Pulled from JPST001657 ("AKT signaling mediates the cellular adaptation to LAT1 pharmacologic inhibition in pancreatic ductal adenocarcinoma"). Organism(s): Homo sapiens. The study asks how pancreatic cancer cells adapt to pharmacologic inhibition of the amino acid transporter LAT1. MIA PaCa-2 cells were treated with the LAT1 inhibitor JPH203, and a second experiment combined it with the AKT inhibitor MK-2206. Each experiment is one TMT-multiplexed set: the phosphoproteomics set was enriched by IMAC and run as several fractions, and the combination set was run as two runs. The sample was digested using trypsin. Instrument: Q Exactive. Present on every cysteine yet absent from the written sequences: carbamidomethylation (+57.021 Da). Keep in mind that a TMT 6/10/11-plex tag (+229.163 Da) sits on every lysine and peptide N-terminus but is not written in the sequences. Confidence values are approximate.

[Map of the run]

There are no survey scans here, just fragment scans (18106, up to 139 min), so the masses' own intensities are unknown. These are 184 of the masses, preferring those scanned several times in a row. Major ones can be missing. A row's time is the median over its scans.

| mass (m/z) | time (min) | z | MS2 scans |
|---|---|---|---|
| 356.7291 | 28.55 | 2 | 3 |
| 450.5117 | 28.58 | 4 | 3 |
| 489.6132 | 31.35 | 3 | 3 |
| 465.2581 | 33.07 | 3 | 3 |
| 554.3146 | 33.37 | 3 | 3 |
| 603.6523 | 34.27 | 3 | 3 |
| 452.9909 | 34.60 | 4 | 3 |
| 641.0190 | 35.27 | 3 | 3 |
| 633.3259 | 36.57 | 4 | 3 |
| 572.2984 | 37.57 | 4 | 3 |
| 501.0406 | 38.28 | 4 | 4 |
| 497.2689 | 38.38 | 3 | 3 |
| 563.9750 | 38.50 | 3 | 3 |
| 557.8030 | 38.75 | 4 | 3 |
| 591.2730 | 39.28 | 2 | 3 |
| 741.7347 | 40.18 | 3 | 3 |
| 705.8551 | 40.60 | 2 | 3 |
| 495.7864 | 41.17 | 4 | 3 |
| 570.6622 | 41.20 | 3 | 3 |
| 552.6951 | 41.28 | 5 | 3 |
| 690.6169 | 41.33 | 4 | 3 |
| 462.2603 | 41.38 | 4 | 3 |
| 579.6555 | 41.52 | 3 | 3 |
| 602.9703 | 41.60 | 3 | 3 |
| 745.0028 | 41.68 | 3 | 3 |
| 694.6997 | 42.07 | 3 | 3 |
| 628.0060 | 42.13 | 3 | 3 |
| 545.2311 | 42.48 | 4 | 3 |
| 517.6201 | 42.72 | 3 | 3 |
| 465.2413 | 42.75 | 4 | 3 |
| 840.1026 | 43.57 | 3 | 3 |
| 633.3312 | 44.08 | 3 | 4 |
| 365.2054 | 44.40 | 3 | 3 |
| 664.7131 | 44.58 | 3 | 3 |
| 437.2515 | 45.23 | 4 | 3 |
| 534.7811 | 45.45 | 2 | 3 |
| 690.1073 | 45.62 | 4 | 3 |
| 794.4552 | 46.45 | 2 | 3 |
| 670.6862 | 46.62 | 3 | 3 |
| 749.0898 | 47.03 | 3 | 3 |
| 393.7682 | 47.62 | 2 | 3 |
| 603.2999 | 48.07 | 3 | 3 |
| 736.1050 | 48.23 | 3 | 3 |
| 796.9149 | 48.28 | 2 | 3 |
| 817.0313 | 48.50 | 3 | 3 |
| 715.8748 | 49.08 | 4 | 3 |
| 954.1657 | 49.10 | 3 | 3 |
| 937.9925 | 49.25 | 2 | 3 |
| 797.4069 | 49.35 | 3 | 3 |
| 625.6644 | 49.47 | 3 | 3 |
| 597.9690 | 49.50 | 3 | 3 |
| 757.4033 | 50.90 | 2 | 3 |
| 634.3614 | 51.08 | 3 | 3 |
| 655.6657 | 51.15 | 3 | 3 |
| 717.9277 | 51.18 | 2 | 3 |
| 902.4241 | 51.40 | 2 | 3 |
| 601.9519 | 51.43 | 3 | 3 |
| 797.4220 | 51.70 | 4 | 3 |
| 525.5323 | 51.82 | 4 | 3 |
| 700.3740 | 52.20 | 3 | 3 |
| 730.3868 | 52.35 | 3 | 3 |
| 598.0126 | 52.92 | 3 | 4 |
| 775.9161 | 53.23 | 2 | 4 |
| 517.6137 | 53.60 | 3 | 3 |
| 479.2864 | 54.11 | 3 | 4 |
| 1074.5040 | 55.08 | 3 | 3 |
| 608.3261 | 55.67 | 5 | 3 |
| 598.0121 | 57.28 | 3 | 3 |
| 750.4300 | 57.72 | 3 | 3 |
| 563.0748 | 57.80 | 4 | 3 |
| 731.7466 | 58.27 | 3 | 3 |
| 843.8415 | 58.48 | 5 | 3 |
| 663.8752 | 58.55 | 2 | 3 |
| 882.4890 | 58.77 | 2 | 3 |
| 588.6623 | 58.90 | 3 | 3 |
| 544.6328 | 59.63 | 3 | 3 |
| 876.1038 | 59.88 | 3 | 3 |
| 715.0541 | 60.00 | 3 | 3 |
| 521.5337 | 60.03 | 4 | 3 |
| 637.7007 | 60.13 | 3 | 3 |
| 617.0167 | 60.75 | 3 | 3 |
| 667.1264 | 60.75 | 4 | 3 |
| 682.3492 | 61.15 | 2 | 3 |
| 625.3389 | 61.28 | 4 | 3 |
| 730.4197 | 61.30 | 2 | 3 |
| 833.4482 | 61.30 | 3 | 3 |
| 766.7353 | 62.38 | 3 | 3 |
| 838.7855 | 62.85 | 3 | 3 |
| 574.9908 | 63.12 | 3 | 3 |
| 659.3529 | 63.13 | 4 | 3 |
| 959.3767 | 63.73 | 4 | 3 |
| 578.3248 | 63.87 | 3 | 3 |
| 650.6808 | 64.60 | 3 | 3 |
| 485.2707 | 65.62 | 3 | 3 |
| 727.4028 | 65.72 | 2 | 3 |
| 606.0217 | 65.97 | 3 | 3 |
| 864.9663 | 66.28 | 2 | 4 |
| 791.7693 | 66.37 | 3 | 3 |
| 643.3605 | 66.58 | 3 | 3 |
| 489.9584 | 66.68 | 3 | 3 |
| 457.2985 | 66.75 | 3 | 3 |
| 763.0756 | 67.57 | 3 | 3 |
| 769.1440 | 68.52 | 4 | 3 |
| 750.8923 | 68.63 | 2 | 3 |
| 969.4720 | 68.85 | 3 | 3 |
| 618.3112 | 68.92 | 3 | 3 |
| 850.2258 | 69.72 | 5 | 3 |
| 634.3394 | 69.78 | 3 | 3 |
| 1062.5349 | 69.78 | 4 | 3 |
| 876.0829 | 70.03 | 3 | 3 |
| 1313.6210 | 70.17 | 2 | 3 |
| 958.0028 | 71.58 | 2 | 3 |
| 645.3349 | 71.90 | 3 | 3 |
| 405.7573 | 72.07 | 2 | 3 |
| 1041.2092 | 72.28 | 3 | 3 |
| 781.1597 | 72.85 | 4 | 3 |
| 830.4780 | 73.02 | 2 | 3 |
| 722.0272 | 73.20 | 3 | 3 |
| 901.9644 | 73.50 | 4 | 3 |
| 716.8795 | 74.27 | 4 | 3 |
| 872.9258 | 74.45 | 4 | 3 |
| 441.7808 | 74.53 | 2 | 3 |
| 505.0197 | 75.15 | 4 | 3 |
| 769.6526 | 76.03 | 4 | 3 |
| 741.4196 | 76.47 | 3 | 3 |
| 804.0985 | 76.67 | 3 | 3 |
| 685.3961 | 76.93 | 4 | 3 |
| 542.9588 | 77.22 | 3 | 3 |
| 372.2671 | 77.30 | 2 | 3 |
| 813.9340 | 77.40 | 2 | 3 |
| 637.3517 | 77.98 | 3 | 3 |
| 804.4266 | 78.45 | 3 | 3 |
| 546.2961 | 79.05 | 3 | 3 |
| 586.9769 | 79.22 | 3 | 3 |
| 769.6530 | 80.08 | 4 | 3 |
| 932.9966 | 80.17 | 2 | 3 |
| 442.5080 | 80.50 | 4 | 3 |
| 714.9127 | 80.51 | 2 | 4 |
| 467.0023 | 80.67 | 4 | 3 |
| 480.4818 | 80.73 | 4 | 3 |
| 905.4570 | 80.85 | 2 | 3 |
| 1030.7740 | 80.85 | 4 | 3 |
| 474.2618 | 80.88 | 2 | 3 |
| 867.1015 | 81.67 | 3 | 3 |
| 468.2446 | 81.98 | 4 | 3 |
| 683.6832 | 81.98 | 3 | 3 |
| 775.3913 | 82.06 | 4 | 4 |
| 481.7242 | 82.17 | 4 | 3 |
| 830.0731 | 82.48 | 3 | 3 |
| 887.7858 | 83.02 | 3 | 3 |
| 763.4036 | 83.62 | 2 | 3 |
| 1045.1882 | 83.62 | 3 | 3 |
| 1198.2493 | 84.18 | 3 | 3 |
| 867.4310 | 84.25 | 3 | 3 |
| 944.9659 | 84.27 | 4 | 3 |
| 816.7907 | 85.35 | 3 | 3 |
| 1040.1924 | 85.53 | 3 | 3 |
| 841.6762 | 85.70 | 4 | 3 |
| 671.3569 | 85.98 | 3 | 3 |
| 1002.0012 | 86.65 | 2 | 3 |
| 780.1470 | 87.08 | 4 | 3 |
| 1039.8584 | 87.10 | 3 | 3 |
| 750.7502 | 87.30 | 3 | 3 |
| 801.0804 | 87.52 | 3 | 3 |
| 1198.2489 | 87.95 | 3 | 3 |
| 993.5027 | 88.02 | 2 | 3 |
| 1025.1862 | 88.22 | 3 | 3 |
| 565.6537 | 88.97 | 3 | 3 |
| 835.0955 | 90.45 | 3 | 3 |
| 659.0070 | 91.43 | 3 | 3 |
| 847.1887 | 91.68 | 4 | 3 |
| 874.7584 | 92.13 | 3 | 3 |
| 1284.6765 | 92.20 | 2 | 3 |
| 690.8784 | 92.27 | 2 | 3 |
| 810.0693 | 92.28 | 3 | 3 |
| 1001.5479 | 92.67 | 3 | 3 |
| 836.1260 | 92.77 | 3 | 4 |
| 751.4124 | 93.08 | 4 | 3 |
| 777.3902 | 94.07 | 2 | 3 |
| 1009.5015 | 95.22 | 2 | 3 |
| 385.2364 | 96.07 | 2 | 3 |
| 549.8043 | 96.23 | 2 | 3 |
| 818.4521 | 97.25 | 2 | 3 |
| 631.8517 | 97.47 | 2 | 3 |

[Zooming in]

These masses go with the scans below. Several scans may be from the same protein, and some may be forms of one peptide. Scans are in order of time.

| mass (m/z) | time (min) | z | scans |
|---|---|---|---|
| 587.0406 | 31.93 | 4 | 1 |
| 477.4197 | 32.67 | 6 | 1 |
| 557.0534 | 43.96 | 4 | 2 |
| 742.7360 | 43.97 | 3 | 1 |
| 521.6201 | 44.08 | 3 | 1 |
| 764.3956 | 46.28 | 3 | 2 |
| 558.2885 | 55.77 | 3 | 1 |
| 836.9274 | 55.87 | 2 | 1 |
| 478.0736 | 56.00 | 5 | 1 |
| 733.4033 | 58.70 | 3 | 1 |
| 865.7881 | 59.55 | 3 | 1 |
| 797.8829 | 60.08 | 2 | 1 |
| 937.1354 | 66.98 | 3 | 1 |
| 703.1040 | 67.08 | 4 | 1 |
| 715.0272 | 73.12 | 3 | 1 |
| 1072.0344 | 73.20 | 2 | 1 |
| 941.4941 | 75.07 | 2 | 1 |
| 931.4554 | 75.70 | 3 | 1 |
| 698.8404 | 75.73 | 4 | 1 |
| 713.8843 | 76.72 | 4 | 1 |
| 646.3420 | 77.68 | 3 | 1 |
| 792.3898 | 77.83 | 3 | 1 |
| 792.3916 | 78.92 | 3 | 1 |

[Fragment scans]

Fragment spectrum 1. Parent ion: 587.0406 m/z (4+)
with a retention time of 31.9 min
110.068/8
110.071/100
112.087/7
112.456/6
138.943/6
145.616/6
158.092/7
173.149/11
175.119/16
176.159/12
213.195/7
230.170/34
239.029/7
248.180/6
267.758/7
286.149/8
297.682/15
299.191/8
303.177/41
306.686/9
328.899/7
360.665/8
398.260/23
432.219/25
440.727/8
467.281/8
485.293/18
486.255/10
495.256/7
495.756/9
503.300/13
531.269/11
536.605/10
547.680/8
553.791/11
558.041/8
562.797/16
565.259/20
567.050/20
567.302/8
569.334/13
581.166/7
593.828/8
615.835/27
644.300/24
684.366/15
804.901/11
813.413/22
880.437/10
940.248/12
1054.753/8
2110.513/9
Assignment: S(+79.97)VSHGSNHTQKPDEQR
Confidence in the match: 0.98
Other candidates: none found
From: Protein PRRC2C (PRRC2C, Q9Y520)
Matched peaks:
m/z 110.07: Imm-H
m/z 112.09: Imm-R-NH3
m/z 158.09: y1-NH3
m/z 175.12: y1
m/z 230.17: cleaved tag
m/z 286.15: y2-NH3
m/z 303.18: y2
m/z 360.67: b4^2
m/z 398.26: b2-H3PO4
m/z 432.22: y3
m/z 440.73: b7-H3PO4^2
m/z 485.29: b3-H3PO4
m/z 565.26: b3-H2O
m/z 615.84: y8^2
m/z 644.30: y5
m/z 684.37: y9^2
m/z 804.90: y12-NH3^2
m/z 813.41: y12^2

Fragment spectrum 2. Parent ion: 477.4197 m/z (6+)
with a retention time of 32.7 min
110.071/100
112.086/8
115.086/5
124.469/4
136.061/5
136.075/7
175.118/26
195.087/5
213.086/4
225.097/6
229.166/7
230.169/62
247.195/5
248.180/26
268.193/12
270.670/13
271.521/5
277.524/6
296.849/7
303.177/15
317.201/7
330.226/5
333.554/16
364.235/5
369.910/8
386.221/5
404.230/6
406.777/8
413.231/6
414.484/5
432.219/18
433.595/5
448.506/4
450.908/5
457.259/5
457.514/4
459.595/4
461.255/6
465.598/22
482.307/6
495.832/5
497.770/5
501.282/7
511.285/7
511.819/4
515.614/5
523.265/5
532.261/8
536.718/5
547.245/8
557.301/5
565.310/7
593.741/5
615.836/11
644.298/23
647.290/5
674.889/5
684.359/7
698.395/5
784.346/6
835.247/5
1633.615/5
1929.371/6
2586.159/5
Assignment: KRS(+79.97)VSHGSNHTQKPDEQR picked at isotope +1
Confidence in the match: 0.45
Other candidates: KRS(+79.97)VSHGSN(+0.98)HTQKPDEQR 0.40; KRSVS(+79.97)HGSNHTQKPDEQR picked at isotope +1 0.05; KRSVSHGS(+79.97)NHTQKPDEQR picked at isotope +1 0.05
From: Protein PRRC2C (PRRC2C, Q9Y520)
Matched peaks for the first candidate:
m/z 110.07: Imm-H
m/z 112.09: Imm-R-NH3
m/z 175.12: y1
m/z 230.17: cleaved tag
m/z 303.18: y2
m/z 406.78: b3-H3PO4^2
m/z 432.22: y3
m/z 501.28: y6^2
m/z 547.25: y4
m/z 565.31: y7^2
m/z 615.84: y8^2
m/z 644.30: y5
m/z 684.36: y9^2

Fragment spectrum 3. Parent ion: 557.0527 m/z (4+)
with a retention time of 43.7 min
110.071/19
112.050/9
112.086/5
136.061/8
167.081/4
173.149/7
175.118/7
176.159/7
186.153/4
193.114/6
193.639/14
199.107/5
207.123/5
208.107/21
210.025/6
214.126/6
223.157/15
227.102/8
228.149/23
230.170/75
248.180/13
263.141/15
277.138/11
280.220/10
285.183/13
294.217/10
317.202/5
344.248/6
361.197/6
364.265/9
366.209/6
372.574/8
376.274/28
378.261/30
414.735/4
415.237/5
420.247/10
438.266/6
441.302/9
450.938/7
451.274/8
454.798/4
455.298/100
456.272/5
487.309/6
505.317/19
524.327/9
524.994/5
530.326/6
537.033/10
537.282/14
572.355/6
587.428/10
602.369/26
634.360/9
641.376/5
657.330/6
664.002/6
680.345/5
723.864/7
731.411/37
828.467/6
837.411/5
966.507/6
Assignment: KPAPGPHSS(+79.97)PPEEK
Confidence in the match: 0.80
Other candidates: KPAPGPHS(+79.97)SPPEEK 0.20
Positional isomers that this scan does not fully resolve.
From: Paired amphipathic helix protein Sin3b (SIN3B, O75182)
Matched peaks for the first candidate:
m/z 110.07: Imm-H
m/z 230.17: cleaved tag
m/z 294.22: b1^2
m/z 366.21: y4^2
m/z 376.27: y1
m/z 378.26: b3^2
m/z 414.74: y5^2
m/z 455.30: b5^2
m/z 487.31: y2-H2O
m/z 505.32: y2
m/z 572.36: b7^2
m/z 587.43: b1
m/z 634.36: y3
m/z 731.41: y4
m/z 828.47: y5

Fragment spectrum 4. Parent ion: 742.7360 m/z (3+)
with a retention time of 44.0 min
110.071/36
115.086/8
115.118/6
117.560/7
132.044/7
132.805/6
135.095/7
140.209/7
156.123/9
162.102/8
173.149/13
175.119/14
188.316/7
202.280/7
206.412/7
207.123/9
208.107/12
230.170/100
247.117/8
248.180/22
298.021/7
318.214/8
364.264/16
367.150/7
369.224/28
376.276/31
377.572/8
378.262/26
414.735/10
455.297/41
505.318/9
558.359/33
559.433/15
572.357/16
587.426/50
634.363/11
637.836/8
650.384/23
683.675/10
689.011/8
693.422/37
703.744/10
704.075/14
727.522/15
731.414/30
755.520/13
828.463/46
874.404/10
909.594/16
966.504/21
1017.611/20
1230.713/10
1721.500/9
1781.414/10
Assignment: KPAPGPHSS(+79.97)PPEEK picked at isotope +1
Confidence in the match: 0.90
Other candidates: KPAPGPHS(+79.97)SPPEEK picked at isotope +1 0.10
Positional isomers that this scan does not fully resolve.
From: Paired amphipathic helix protein Sin3b (SIN3B, O75182)
Matched peaks for the first candidate:
m/z 110.07: Imm-H
m/z 230.17: cleaved tag
m/z 376.28: y1
m/z 378.26: b3^2
m/z 414.74: y5^2
m/z 455.30: b5^2
m/z 505.32: y2
m/z 559.43: a1
m/z 572.36: b7^2
m/z 587.43: b1
m/z 634.36: y3
m/z 650.38: b9-H3PO4^2
m/z 727.52: a3
m/z 731.41: y4
m/z 755.52: b3
m/z 828.46: y5
m/z 909.59: b5
m/z 1230.71: b8

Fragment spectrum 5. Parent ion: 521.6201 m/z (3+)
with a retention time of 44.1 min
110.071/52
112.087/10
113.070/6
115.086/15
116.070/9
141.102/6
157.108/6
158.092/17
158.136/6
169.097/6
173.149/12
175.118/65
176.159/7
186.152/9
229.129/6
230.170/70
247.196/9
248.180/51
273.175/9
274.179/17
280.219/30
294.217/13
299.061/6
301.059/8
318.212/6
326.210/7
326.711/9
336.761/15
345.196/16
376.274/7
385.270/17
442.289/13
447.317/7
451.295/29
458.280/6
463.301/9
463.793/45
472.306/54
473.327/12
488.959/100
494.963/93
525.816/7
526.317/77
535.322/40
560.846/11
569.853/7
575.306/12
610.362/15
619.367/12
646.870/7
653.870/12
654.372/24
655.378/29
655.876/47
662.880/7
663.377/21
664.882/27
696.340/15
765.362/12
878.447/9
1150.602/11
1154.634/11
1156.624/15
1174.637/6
Assignment: unidentified

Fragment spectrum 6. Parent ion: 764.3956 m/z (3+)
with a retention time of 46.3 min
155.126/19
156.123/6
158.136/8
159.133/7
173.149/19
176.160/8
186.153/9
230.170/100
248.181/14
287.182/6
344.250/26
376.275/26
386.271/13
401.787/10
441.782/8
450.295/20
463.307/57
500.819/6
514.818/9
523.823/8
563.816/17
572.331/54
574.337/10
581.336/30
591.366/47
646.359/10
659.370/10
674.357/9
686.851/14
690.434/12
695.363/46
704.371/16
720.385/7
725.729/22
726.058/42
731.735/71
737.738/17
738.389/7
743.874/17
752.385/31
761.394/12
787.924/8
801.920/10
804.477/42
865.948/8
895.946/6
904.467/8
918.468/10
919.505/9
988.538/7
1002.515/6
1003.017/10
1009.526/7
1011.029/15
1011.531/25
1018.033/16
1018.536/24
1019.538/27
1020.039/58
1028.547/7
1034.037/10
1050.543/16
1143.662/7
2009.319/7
Assignment: RSKS(+79.97)EDMDNVQSK
Confidence in the match: 0.75
Other candidates: RS(+79.97)KSEDMDNVQSK 0.25
Positional isomers that this scan does not fully resolve.
From: Activating transcription factor 7-interacting protein 1 (ATF7IP, Q6VMQ6)
Matched peaks for the first candidate:
m/z 230.17: cleaved tag
m/z 287.18: y3-H2O^2
m/z 376.28: y1
m/z 386.27: b1
m/z 450.30: b4-H3PO4^2
m/z 463.31: y2
m/z 514.82: b5-H3PO4^2
m/z 572.33: b6-H3PO4^2
m/z 574.34: y3-NH3
m/z 591.37: y3
m/z 690.43: y4
m/z 695.36: b8-H3PO4^2
m/z 731.74: precursor-H3PO4^3
m/z 752.39: b9-H3PO4^2
m/z 801.92: b10-H3PO4^2
m/z 804.48: y5
m/z 865.95: b11-H3PO4^2
m/z 904.47: y12-H3PO4^2
m/z 919.51: y6
m/z 1050.54: y7

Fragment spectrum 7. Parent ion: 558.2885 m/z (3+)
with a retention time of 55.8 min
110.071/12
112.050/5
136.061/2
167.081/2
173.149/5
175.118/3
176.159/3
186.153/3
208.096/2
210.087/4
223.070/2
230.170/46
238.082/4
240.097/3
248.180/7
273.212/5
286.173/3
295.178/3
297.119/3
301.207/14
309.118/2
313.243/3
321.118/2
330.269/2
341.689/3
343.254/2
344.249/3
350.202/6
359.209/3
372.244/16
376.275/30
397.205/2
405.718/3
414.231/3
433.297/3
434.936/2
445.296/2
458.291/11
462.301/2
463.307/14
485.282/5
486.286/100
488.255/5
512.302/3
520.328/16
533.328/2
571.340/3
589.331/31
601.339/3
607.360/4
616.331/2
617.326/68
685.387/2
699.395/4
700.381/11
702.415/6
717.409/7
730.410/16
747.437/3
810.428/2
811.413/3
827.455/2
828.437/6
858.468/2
Assignment: AANMLQQS(+79.97)GSK
Confidence in the match: 0.99
Other candidates: none found
From: ATP-dependent DNA helicase Q1 (RECQL, P46063)
Matched peaks:
m/z 230.17: cleaved tag
m/z 273.21: a1
m/z 295.18: y4-H3PO4^2
m/z 301.21: b1
m/z 344.25: a2
m/z 359.21: y5-H3PO4^2
m/z 372.24: b2
m/z 376.28: y1
m/z 445.30: y2-H2O
m/z 458.29: a3
m/z 463.31: y2
m/z 486.29: b3
m/z 520.33: y3
m/z 589.33: a4
m/z 617.33: b4
m/z 702.42: a5
m/z 717.41: y5-H3PO4
m/z 730.41: b5
m/z 858.47: b6

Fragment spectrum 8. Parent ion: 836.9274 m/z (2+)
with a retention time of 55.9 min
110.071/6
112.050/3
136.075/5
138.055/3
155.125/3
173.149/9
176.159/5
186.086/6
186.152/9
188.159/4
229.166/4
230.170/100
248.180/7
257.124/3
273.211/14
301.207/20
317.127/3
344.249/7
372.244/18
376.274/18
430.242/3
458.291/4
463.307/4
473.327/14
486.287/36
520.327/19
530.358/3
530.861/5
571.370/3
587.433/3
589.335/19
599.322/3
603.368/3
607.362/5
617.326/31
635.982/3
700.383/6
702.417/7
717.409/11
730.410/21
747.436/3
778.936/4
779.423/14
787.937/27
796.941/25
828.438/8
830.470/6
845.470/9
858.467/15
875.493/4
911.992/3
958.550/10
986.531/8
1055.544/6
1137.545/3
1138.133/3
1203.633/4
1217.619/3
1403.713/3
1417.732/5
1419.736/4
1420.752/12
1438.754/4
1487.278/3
Same neutral mass as scan 7, in a different charge state and at about the same time. The peaks in common include scan 7's b2, b3, b4, b5, b6, y1, y2 and y3.
Assignment: AANMLQQS(+79.97)GSK
Confidence in the match: 0.99
Other candidates: none found
From: ATP-dependent DNA helicase Q1 (RECQL, P46063)
Matched peaks:
m/z 186.09: AN internal
m/z 230.17: cleaved tag
m/z 257.12: QQ internal
m/z 273.21: a1
m/z 301.21: b1
m/z 317.13: ANM internal
m/z 344.25: a2
m/z 372.24: b2
m/z 376.27: y1
m/z 458.29: a3
m/z 463.31: y2
m/z 486.29: b3
m/z 520.33: y3
m/z 589.34: a4
m/z 599.32: b4-H2O
m/z 617.33: b4
m/z 702.42: a5
m/z 717.41: y5-H3PO4
m/z 730.41: b5
m/z 787.94: precursor-H3PO4^2
m/z 830.47: a6
m/z 845.47: y6-H3PO4
m/z 858.47: b6
m/z 958.55: y7-H3PO4
m/z 986.53: b7
m/z 1055.54: b8-H3PO4
m/z 1203.63: y9-H3PO4

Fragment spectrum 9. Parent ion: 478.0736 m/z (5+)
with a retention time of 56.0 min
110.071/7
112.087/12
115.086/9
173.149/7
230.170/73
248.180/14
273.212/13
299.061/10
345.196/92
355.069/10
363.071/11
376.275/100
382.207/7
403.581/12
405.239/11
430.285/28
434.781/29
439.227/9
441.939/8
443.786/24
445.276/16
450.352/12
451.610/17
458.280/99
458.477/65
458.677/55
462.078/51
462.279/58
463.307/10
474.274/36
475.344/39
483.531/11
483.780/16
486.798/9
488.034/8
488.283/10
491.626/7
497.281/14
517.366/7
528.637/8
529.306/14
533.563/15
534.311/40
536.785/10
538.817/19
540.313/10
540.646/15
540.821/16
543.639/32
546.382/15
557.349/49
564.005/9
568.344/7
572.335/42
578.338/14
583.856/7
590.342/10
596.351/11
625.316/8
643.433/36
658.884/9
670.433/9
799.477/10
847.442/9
Assignment: DLVIERPRPDS(+79.97)RPAVK
Confidence in the match: 0.99
Other candidates: none found
From: Protein PRRC2C (PRRC2C, Q9Y520)
Matched peaks:
m/z 112.09: Imm-R-NH3
m/z 230.17: cleaved tag
m/z 345.20: b1
m/z 376.28: y1
m/z 403.58: b8^3
m/z 430.29: a2
m/z 434.78: y6-H3PO4^2
m/z 458.28: b2
m/z 458.48: precursor-H3PO4^5
m/z 458.68: precursor-H3PO4^5 M+1
m/z 474.27: b10^3
m/z 475.34: y2
m/z 540.82: y8-H3PO4^2
m/z 546.38: y3
m/z 557.35: b3
m/z 596.35: b8-NH3^2
m/z 643.43: y4
m/z 670.43: b4
m/z 799.48: b5

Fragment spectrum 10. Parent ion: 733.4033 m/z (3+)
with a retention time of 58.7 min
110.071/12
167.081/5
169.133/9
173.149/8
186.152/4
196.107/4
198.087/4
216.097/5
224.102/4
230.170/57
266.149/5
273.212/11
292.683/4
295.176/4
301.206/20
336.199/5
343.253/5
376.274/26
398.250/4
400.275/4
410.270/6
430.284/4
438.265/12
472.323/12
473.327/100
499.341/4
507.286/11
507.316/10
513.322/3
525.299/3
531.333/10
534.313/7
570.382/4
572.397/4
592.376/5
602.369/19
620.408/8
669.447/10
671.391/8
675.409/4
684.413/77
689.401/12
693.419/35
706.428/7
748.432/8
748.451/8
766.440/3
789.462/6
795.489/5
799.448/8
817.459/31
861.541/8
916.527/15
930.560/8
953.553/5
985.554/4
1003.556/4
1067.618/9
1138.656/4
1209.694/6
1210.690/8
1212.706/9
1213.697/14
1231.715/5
Assignment: no peptide assigned

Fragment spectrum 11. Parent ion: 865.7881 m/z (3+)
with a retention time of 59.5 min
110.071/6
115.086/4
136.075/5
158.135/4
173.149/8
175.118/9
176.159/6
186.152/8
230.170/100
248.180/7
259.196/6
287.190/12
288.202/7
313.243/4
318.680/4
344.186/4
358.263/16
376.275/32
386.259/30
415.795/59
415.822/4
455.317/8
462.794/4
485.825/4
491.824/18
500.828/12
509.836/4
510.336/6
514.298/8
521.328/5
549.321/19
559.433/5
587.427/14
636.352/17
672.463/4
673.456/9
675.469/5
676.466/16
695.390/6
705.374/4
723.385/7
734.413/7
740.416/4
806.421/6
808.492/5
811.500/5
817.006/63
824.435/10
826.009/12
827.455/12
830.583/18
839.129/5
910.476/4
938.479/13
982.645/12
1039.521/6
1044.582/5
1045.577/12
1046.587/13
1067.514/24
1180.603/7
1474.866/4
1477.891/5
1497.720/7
Assignment: GVYSSTNELTTDST(+79.97)PKK
Confidence in the match: 0.80
Other candidates: GVYSSTNELTTDS(+79.97)TPKK 0.10
Positional isomers that this scan does not fully resolve.
From: NEDD4-binding protein 1 (N4BP1, O75113)
Matched peaks for the first candidate:
m/z 136.08: Imm-Y
m/z 230.17: cleaved tag
m/z 259.20: a1
m/z 287.19: b1
m/z 358.26: a2
m/z 376.28: y1
m/z 386.26: b2
m/z 415.80: y3^2
m/z 455.32: PK internal
m/z 500.83: y5-H3PO4^2
m/z 521.33: a3
m/z 549.32: b3
m/z 636.35: b4
m/z 695.39: a5
m/z 705.37: b5-H2O
m/z 723.39: b5
m/z 806.42: b6-H2O
m/z 824.44: b6
m/z 830.58: y3
m/z 910.48: a7
m/z 938.48: b7
m/z 1039.52: a8
m/z 1067.51: b8
m/z 1180.60: b9
m/z 1497.72: b12

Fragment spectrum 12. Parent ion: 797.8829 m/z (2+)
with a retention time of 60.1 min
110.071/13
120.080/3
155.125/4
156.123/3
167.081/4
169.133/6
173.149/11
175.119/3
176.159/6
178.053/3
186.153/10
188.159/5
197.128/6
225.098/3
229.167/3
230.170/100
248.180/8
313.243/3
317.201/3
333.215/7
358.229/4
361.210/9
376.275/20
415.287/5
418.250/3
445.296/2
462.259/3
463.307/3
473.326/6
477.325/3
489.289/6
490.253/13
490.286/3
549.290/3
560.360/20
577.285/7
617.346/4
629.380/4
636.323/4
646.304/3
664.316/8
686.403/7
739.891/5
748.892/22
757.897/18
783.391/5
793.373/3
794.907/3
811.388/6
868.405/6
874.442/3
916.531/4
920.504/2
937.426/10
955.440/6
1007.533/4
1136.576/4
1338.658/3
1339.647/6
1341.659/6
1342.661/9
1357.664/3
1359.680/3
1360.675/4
Assignment: MESSFGS(+79.97)PSK
Confidence in the match: 0.99
Other candidates: none found
From: Activating transcription factor 7-interacting protein 1 (ATF7IP, Q6VMQ6)
Matched peaks:
m/z 120.08: Imm-F
m/z 230.17: cleaved tag
m/z 333.22: a1
m/z 361.21: b1
m/z 376.28: y1
m/z 445.30: y2-H2O
m/z 462.26: a2
m/z 463.31: y2
m/z 490.25: b2
m/z 549.29: a3
m/z 560.36: y3
m/z 577.29: b3
m/z 629.38: y4-H3PO4
m/z 636.32: a4
m/z 646.30: b4-H2O
m/z 664.32: b4
m/z 686.40: y5-H3PO4
m/z 748.89: precursor-H3PO4^2
m/z 783.39: a5
m/z 793.37: b5-H2O
m/z 811.39: b5
m/z 868.41: b6
m/z 920.50: y7-H3PO4
m/z 937.43: b7-H3PO4
m/z 1007.53: y8-H3PO4
m/z 1136.58: y9-H3PO4

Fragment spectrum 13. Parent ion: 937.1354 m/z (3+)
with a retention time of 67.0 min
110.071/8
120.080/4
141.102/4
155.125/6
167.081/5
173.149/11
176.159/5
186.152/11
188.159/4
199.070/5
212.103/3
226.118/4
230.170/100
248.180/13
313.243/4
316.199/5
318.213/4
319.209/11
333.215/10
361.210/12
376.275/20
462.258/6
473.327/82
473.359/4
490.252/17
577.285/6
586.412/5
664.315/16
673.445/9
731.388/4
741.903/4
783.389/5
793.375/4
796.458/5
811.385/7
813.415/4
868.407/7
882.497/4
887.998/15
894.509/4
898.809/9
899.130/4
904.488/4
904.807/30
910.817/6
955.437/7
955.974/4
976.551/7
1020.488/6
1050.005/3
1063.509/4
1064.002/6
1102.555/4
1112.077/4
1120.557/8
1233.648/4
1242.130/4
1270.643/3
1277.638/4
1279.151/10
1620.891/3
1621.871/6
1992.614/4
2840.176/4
Compared with scan 12, the neutral mass is about 1214.63 Da heavier. Recurring here: that scan's b1, b2, b3, b4, b5, b6 and y1.
Assignment: MESSFGS(+79.97)PSKQESSESLPK
Confidence in the match: 0.85
Other candidates: MESSFGSPS(+79.97)KQESSESLPK 0.10
Positional isomers that this scan does not fully resolve.
From: Activating transcription factor 7-interacting protein 1 (ATF7IP, Q6VMQ6)
Matched peaks for the first candidate:
m/z 120.08: Imm-F
m/z 230.17: cleaved tag
m/z 333.22: a1
m/z 361.21: b1
m/z 376.28: y1
m/z 462.26: a2
m/z 473.33: y2
m/z 490.25: b2
m/z 577.29: b3
m/z 586.41: y3
m/z 664.32: b4
m/z 673.45: y4
m/z 783.39: a5
m/z 793.38: b5-H2O
m/z 811.39: b5
m/z 868.41: b6
m/z 888.00: y12^2
m/z 976.55: y7
m/z 1063.51: b16-H3PO4^2
m/z 1064.00: b16-H3PO4^2 M+1
m/z 1233.65: y9

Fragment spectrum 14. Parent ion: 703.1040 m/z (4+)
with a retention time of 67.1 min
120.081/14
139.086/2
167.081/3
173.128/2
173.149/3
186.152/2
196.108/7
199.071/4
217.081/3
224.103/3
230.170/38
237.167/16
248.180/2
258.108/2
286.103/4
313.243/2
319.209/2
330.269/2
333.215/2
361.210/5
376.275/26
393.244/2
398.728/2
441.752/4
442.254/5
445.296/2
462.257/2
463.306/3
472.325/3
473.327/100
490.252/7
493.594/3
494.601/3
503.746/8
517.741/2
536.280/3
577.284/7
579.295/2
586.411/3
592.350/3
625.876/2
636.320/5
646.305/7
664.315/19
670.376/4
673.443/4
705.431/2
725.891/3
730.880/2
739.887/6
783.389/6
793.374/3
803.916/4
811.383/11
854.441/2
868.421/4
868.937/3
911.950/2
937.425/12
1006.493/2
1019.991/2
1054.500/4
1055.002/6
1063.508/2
The same neutral mass as scan 13, in a different charge state and at about the same time. Shared peaks include that scan's b2, b3, b4, b5, y1, y2, y3 and y4.
Assignment: MESSFGS(+79.97)PSKQESSESLPK
Confidence in the match: 0.95
Other candidates: none found
From: Activating transcription factor 7-interacting protein 1 (ATF7IP, Q6VMQ6)
Matched peaks:
m/z 120.08: Imm-F
m/z 199.07: ES-H2O internal
m/z 217.08: ES internal
m/z 230.17: cleaved tag
m/z 237.17: y2^2
m/z 258.11: QE internal
m/z 333.22: a1
m/z 361.21: b1
m/z 376.28: y1
m/z 445.30: SK internal
m/z 462.26: a2
m/z 473.33: y2
m/z 490.25: b2
m/z 577.28: b3
m/z 586.41: y3
m/z 636.32: a4
m/z 646.31: b4-H2O
m/z 664.32: b4
m/z 673.44: y4
m/z 739.89: b10-H3PO4^2
m/z 783.39: a5
m/z 793.37: b5-H2O
m/z 803.92: b11-H3PO4^2
m/z 811.38: b5
m/z 911.95: b13-H3PO4^2
m/z 937.43: b7-H3PO4
m/z 1019.99: b15-H3PO4^2
m/z 1063.51: b16-H3PO4^2

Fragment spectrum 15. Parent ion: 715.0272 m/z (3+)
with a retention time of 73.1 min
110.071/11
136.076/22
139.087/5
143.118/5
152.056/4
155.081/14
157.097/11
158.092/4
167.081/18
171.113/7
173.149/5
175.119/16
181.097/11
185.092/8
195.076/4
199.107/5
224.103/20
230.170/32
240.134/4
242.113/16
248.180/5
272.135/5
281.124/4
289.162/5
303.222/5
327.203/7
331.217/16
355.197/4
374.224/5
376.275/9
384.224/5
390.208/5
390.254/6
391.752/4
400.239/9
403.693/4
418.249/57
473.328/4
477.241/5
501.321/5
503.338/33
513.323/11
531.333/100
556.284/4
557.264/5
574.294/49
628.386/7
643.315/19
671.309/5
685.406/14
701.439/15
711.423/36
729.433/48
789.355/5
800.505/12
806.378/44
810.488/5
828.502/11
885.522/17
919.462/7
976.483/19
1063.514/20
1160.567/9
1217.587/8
Assignment: TSLPTVGPSGLYS(+79.97)PSTNR
Confidence in the match: 0.99
Other candidates: none found
From: Activating transcription factor 7-interacting protein 1 (ATF7IP, Q6VMQ6)
Matched peaks:
m/z 136.08: Imm-Y
m/z 143.12: GL-CO internal
m/z 155.08: GP internal
m/z 157.10: VG internal
m/z 158.09: y1-NH3
m/z 167.08: PS-H2O internal
m/z 171.11: GL internal
m/z 175.12: y1
m/z 181.10: PT-H2O internal
m/z 185.09: PS internal
m/z 199.11: PT internal
m/z 224.10: GPS-H2O internal
m/z 230.17: cleaved tag
m/z 242.11: GPS internal
m/z 272.14: y2-NH3
m/z 289.16: y2
m/z 303.22: a1
m/z 331.22: b1
m/z 355.20: PTVG internal
m/z 390.21: y3
m/z 390.25: a2
m/z 400.24: b2-H2O
m/z 403.69: y7-H3PO4^2
m/z 418.25: b2
m/z 477.24: y4
m/z 503.34: a3
m/z 513.32: b3-H2O
m/z 531.33: b3
m/z 556.28: y5-H2O
m/z 557.26: y5-NH3
m/z 574.29: y5
m/z 628.39: b4
m/z 643.32: y6-H3PO4
m/z 701.44: a5
m/z 711.42: b5-H2O
m/z 729.43: b5
m/z 800.51: a6
m/z 806.38: y7-H3PO4
m/z 810.49: b6-H2O
m/z 828.50: b6
m/z 885.52: b7
m/z 919.46: y8-H3PO4
m/z 976.48: y9-H3PO4
m/z 1063.51: y10-H3PO4
m/z 1160.57: y11-H3PO4
m/z 1217.59: y12-H3PO4

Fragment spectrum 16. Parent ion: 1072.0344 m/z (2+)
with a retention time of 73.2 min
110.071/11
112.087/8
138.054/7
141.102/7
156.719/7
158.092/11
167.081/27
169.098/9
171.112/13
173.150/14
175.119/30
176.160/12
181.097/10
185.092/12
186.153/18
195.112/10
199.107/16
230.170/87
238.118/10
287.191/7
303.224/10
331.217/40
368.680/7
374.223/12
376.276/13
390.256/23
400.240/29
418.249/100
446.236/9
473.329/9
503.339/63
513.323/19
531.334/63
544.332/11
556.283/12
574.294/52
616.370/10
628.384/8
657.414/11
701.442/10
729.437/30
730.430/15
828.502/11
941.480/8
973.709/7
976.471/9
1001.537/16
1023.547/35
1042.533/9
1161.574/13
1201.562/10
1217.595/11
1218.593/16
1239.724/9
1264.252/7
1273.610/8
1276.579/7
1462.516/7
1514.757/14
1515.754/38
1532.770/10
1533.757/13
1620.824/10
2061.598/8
Same neutral mass as scan 15, at another charge and at about the same time. The peaks in common include scan 15's b1, b2, b3, b4, b5, b6, y1 and y5.
Assignment: TSLPTVGPSGLYS(+79.97)PSTNR
Confidence in the match: 0.98
Other candidates: none found
From: Activating transcription factor 7-interacting protein 1 (ATF7IP, Q6VMQ6)
Matched peaks:
m/z 112.09: Imm-R-NH3
m/z 158.09: y1-NH3
m/z 167.08: PS-H2O internal
m/z 171.11: GL internal
m/z 175.12: y1
m/z 181.10: PT-H2O internal
m/z 185.09: PS internal
m/z 199.11: PT internal
m/z 230.17: cleaved tag
m/z 303.22: a1
m/z 331.22: b1
m/z 390.26: a2
m/z 400.24: b2-H2O
m/z 418.25: b2
m/z 503.34: a3
m/z 513.32: b3-H2O
m/z 531.33: b3
m/z 556.28: y5-H2O
m/z 574.29: y5
m/z 628.38: b4
m/z 701.44: a5
m/z 729.44: b5
m/z 828.50: b6
m/z 1217.60: y12-H3PO4
m/z 1218.59: y12-H3PO4 M+1
m/z 1239.72: b11
m/z 1514.76: y15-H3PO4

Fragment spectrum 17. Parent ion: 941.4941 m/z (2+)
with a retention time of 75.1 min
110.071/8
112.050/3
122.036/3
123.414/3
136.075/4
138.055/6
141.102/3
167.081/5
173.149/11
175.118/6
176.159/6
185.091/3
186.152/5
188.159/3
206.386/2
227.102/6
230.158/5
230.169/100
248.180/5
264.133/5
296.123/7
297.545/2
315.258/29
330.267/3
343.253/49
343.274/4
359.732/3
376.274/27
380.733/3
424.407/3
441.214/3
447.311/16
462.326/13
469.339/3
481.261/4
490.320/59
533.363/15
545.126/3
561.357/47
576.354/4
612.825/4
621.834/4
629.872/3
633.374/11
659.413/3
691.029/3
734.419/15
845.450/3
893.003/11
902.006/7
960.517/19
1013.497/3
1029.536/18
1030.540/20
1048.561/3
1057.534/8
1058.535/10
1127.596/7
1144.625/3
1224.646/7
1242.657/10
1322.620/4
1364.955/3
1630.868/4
Assignment: LFAPPS(+79.97)PETGEAK
Confidence in the match: 0.99
Other candidates: none found
From: PR domain zinc finger protein 8 (PRDM8, Q9NQV8)
Matched peaks:
m/z 227.10: PE internal
m/z 230.17: cleaved tag
m/z 315.26: a1
m/z 343.25: b1
m/z 376.27: y1
m/z 447.31: y2
m/z 462.33: a2
m/z 490.32: b2
m/z 533.36: a3
m/z 561.36: b3
m/z 576.35: y3
m/z 633.37: y4
m/z 734.42: y5
m/z 845.45: y6-H2O
m/z 960.52: y7
m/z 1029.54: y8-H3PO4
m/z 1030.54: y8-H3PO4 M+1

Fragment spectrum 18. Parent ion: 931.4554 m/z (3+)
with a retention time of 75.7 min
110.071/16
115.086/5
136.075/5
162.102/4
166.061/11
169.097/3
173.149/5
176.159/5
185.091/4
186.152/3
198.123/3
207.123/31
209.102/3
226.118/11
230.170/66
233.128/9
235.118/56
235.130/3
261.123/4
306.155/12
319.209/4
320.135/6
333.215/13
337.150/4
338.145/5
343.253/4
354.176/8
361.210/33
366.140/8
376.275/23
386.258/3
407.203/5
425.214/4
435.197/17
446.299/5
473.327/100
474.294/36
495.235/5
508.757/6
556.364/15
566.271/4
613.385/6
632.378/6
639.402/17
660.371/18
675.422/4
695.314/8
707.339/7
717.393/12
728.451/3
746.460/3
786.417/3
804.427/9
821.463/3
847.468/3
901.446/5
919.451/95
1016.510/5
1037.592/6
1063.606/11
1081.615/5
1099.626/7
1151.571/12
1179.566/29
Assignment: MLWGSDPYPHAEPQQATT(+79.97)PK
Confidence in the match: 0.95
Other candidates: none found
From: Protein PRRC2C (PRRC2C, Q9Y520)
Matched peaks:
m/z 110.07: Imm-H
m/z 136.08: Imm-Y
m/z 198.12: PQ-CO internal
m/z 207.12: PH-CO internal
m/z 209.10: HA internal
m/z 226.12: PQ internal
m/z 230.17: cleaved tag
m/z 233.13: PY-CO internal
m/z 235.12: PH internal
m/z 261.12: PY internal
m/z 306.16: PHA internal
m/z 320.14: HAE-H2O internal
m/z 333.22: a1
m/z 338.15: HAE internal
m/z 354.18: PQQ internal
m/z 361.21: b1
m/z 376.28: y1
m/z 425.21: PQQA internal
m/z 435.20: PHAE internal
m/z 446.30: a2
m/z 473.33: y2
m/z 474.29: b2
m/z 495.24: PYPH internal
m/z 556.36: y3-H3PO4
m/z 566.27: PYPHA internal
m/z 632.38: a3
m/z 660.37: b3
m/z 695.31: PYPHAE internal
m/z 707.34: b10^2
m/z 717.39: b4
m/z 728.45: y5-H3PO4
m/z 786.42: b5-H2O
m/z 804.43: b5
m/z 901.45: b6-H2O
m/z 919.45: b6
m/z 1016.51: b7
m/z 1081.62: y8-H3PO4
m/z 1151.57: a8
m/z 1179.57: b8

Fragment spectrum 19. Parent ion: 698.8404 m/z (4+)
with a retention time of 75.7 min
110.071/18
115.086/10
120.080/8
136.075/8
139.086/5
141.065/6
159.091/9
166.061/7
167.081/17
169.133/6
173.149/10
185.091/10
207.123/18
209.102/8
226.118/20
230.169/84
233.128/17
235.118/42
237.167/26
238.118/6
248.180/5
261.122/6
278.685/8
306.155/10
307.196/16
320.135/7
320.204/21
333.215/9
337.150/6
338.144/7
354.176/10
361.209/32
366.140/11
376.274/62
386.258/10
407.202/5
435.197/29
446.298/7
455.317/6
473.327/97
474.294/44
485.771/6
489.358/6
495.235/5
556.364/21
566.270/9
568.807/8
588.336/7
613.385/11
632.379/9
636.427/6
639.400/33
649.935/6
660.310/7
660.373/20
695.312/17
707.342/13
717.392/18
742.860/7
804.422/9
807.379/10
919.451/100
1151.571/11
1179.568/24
The same neutral mass as scan 18, at another charge and at about the same time. Recurring here: scan 18's b3, b4, b5, b6, b8, b10^2, y1 and y2.
Assignment: MLWGSDPYPHAEPQQATT(+79.97)PK
Confidence in the match: 0.99
Other candidates: none found
From: Protein PRRC2C (PRRC2C, Q9Y520)
Matched peaks:
m/z 110.07: Imm-H
m/z 136.08: Imm-Y
m/z 159.09: Imm-W
m/z 207.12: PH-CO internal
m/z 209.10: HA internal
m/z 226.12: PQ internal
m/z 230.17: cleaved tag
m/z 233.13: PY-CO internal
m/z 235.12: PH internal
m/z 237.17: y2^2
m/z 261.12: PY internal
m/z 278.69: y3-H3PO4^2
m/z 306.16: PHA internal
m/z 320.14: HAE-H2O internal
m/z 333.22: a1
m/z 338.14: HAE internal
m/z 354.18: PQQ internal
m/z 361.21: b1
m/z 376.27: y1
m/z 435.20: PHAE internal
m/z 446.30: a2
m/z 455.32: y2-H2O
m/z 473.33: y2
m/z 474.29: b2
m/z 495.24: PYPH internal
m/z 556.36: y3-H3PO4
m/z 566.27: PYPHA internal
m/z 632.38: a3
m/z 660.31: PHAEPQ internal
m/z 660.37: b3
m/z 695.31: PYPHAE internal
m/z 707.34: b10^2
m/z 717.39: b4
m/z 742.86: b11^2
m/z 804.42: b5
m/z 807.38: b12^2
m/z 919.45: b6
m/z 1151.57: a8
m/z 1179.57: b8

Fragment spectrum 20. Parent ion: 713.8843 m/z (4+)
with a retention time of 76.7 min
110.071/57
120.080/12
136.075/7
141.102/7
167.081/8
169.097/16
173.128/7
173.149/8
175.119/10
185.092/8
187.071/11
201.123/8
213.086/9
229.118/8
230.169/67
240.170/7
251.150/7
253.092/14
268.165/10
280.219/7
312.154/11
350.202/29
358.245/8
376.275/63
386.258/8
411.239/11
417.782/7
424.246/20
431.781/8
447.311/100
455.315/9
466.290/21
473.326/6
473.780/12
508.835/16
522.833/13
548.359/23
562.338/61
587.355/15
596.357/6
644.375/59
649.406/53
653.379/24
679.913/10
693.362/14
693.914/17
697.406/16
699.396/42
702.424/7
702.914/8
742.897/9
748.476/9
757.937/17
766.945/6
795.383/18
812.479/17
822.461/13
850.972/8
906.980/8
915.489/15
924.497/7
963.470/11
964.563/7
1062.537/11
Assignment: KQFS(+79.97)LENVQEGEILHDAK
Confidence in the match: 0.99
Other candidates: none found
From: NEDD4-binding protein 1 (N4BP1, O75113)
Matched peaks:
m/z 110.07: Imm-H
m/z 120.08: Imm-F
m/z 187.07: EG internal
m/z 230.17: cleaved tag
m/z 251.15: LH internal
m/z 253.09: HD internal
m/z 350.20: y4^2
m/z 358.25: b2^2
m/z 376.28: y1
m/z 431.78: b3^2
m/z 447.31: y2
m/z 466.29: b4-H3PO4^2
m/z 522.83: b5-H3PO4^2
m/z 562.34: y3
m/z 587.36: b6-H3PO4^2
m/z 644.38: b7-H3PO4^2
m/z 693.36: b7^2
m/z 693.91: b8-H3PO4^2
m/z 699.40: y4
m/z 742.90: b8^2
m/z 757.94: b9-H3PO4^2
m/z 812.48: y5
m/z 822.46: b10-H3PO4^2
m/z 850.97: b11-H3PO4^2
m/z 915.49: b12-H3PO4^2

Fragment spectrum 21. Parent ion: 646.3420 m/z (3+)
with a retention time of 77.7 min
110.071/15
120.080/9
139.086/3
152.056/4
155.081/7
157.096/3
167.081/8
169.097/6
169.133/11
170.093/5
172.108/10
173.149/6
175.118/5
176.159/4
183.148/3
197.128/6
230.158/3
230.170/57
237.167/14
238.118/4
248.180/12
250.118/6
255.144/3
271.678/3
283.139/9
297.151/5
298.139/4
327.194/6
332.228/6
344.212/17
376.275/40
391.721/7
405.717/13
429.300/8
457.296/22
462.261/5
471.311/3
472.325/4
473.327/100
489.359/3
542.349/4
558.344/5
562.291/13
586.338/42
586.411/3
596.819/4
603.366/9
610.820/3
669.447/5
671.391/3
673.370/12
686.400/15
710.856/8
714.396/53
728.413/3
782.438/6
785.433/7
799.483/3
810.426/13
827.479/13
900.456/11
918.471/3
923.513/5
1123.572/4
Assignment: NLEQILNGGES(+79.97)PK
Confidence in the match: 0.99
Other candidates: none found
From: Striatin-3 (STRN3, Q13033)
Matched peaks:
m/z 230.17: cleaved tag
m/z 237.17: y2^2
m/z 271.68: y3-H3PO4^2
m/z 344.21: b1
m/z 376.28: y1
m/z 429.30: a2
m/z 457.30: b2
m/z 473.33: y2
m/z 542.35: y3-H3PO4
m/z 558.34: a3
m/z 586.34: b3
m/z 671.39: y4-H3PO4
m/z 686.40: a4
m/z 714.40: b4
m/z 728.41: y5-H3PO4
m/z 785.43: y6-H3PO4
m/z 799.48: a5
m/z 827.48: b5

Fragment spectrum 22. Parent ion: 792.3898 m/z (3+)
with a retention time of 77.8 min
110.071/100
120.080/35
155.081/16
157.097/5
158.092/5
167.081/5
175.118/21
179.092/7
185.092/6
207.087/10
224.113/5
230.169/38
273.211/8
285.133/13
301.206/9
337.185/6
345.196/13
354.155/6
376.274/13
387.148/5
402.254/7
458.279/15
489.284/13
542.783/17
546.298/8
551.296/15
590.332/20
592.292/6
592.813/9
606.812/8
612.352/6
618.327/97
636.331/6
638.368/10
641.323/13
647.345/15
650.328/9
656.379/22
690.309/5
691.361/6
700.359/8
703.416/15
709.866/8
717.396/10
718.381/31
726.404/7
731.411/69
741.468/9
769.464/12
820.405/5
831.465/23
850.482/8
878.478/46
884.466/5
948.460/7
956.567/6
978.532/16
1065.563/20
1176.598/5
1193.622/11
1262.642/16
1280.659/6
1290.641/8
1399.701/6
Assignment: ATSEIFHS(+79.97)QSFLATGSNLR
Confidence in the match: 0.99
Other candidates: none found
From: Septin-10 (SEPTIN10, Q9P0V9)
Matched peaks:
m/z 110.07: Imm-H
m/z 120.08: Imm-F
m/z 158.09: y1-NH3
m/z 175.12: y1
m/z 230.17: cleaved tag
m/z 273.21: a1
m/z 285.13: FH internal
m/z 301.21: b1
m/z 402.25: b2
m/z 489.28: b3
m/z 542.78: b8-H3PO4^2
m/z 546.30: y5
m/z 590.33: a4
m/z 606.81: b9-H3PO4^2
m/z 618.33: b4
m/z 647.35: y6
m/z 650.33: b10-H3PO4^2
m/z 690.31: b10-H2O^2
m/z 700.36: y13-H3PO4^2
m/z 703.42: a5
m/z 718.38: y7
m/z 731.41: b5
m/z 831.47: y8
m/z 850.48: a6
m/z 878.48: b6
m/z 978.53: y9
m/z 1065.56: y10
m/z 1176.60: y11-NH3
m/z 1193.62: y11
m/z 1262.64: y12-H3PO4
m/z 1399.70: y13-H3PO4

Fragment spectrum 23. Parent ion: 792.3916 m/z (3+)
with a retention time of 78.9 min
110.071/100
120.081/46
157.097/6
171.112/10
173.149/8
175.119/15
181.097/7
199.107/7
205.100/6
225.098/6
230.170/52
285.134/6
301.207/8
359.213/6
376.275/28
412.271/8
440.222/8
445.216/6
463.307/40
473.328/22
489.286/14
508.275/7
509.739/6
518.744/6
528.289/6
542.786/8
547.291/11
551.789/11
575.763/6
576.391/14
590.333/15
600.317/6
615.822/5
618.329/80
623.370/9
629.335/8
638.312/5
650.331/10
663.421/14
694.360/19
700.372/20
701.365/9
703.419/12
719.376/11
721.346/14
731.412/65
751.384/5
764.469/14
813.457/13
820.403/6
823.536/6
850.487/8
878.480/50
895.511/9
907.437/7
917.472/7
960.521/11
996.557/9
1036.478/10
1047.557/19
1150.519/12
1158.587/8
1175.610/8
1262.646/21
The same precursor as scan 22. A modification may sit on another residue here, which would move the fragments between the two sites. The peaks in common include that scan's b1, b3, b4, b5, b6 and y1.
Assignment: ATSEIFHSQSFLATGS(+79.97)NLR
Confidence in the match: 0.98
Other candidates: none found
From: Septin-10 (SEPTIN10, Q9P0V9)
Matched peaks:
m/z 110.07: Imm-H
m/z 120.08: Imm-F
m/z 175.12: y1
m/z 225.10: HS internal
m/z 230.17: cleaved tag
m/z 285.13: FH internal
m/z 301.21: b1
m/z 489.29: b3
m/z 508.28: b7^2
m/z 528.29: y5-H3PO4
m/z 542.79: b8-H2O^2
m/z 551.79: b8^2
m/z 590.33: a4
m/z 600.32: b4-H2O
m/z 615.82: b9^2
m/z 618.33: b4
m/z 629.34: y6-H3PO4
m/z 650.33: b10-H2O^2
m/z 700.37: y7-H3PO4
m/z 703.42: a5
m/z 731.41: b5
m/z 813.46: y8-H3PO4
m/z 850.49: a6
m/z 878.48: b6
m/z 960.52: y9-H3PO4
m/z 1047.56: y10-H3PO4
m/z 1175.61: y11-H3PO4
m/z 1262.65: y12-H3PO4

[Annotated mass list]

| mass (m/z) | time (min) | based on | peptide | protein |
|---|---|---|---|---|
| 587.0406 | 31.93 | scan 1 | S(+79.97)VSHGSNHTQKPDEQR | PRRC2C |
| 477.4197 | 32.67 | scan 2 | KRS(+79.97)VSHGSNHTQKPDEQR picked at isotope +1 (modification uncertain) | PRRC2C |
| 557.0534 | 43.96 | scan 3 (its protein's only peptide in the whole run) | KPAPGPHSS(+79.97)PPEEK (site uncertain) | SIN3B (rests on one peptide) |
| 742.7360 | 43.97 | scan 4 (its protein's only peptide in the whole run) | KPAPGPHSS(+79.97)PPEEK picked at isotope +1 (site uncertain) | SIN3B (rests on one peptide) |
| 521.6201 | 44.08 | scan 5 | unassigned | - |
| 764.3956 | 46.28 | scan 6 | RSKS(+79.97)EDMDNVQSK (site uncertain) | ATF7IP |
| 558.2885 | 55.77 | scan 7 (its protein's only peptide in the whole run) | AANMLQQS(+79.97)GSK | RECQL (rests on one peptide) |
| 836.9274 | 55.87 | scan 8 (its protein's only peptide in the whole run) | AANMLQQS(+79.97)GSK | RECQL (rests on one peptide) |
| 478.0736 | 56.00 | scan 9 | DLVIERPRPDS(+79.97)RPAVK | PRRC2C |
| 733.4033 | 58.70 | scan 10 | unassigned | - |
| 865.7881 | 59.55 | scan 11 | GVYSSTNELTTDST(+79.97)PKK (site uncertain) | N4BP1 |
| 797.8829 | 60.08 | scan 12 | MESSFGS(+79.97)PSK | ATF7IP |
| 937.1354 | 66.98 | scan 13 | MESSFGS(+79.97)PSKQESSESLPK (site uncertain) | ATF7IP |
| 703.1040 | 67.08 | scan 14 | MESSFGS(+79.97)PSKQESSESLPK | ATF7IP |
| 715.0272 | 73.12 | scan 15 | TSLPTVGPSGLYS(+79.97)PSTNR | ATF7IP |
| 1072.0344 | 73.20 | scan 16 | TSLPTVGPSGLYS(+79.97)PSTNR | ATF7IP |
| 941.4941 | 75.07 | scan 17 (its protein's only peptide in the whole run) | LFAPPS(+79.97)PETGEAK | PRDM8 (rests on one peptide) |
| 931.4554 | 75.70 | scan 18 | MLWGSDPYPHAEPQQATT(+79.97)PK | PRRC2C |
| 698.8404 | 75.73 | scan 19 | MLWGSDPYPHAEPQQATT(+79.97)PK | PRRC2C |
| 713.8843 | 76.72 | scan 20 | KQFS(+79.97)LENVQEGEILHDAK | N4BP1 |
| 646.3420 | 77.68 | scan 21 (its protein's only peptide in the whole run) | NLEQILNGGES(+79.97)PK | STRN3 (rests on one peptide) |
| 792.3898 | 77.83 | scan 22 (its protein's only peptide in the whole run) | ATSEIFHS(+79.97)QSFLATGSNLR | SEPTIN10 (rests on one peptide) |
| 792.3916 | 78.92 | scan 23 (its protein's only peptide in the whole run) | ATSEIFHSQSFLATGS(+79.97)NLR | SEPTIN10 (rests on one peptide) |

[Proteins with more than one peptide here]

- Scans 1, 2, 9, 18 and 19: 4 peptides of Protein PRRC2C (PRRC2C, Q9Y520). These scans cover residues 805-824, 922-939 and 1145-1160 of its 2896 residues.
- Scans 6, 12, 13, 14, 15 and 16: 4 peptides of Activating transcription factor 7-interacting protein 1 (ATF7IP, Q6VMQ6). These scans cover residues 471-489, 556-568 and 887-904 of its 1270 residues.
- Scans 11 and 20: 2 peptides of NEDD4-binding protein 1 (N4BP1, O75113). These scans cover residues 297-314 and 413-429 of its 896 residues.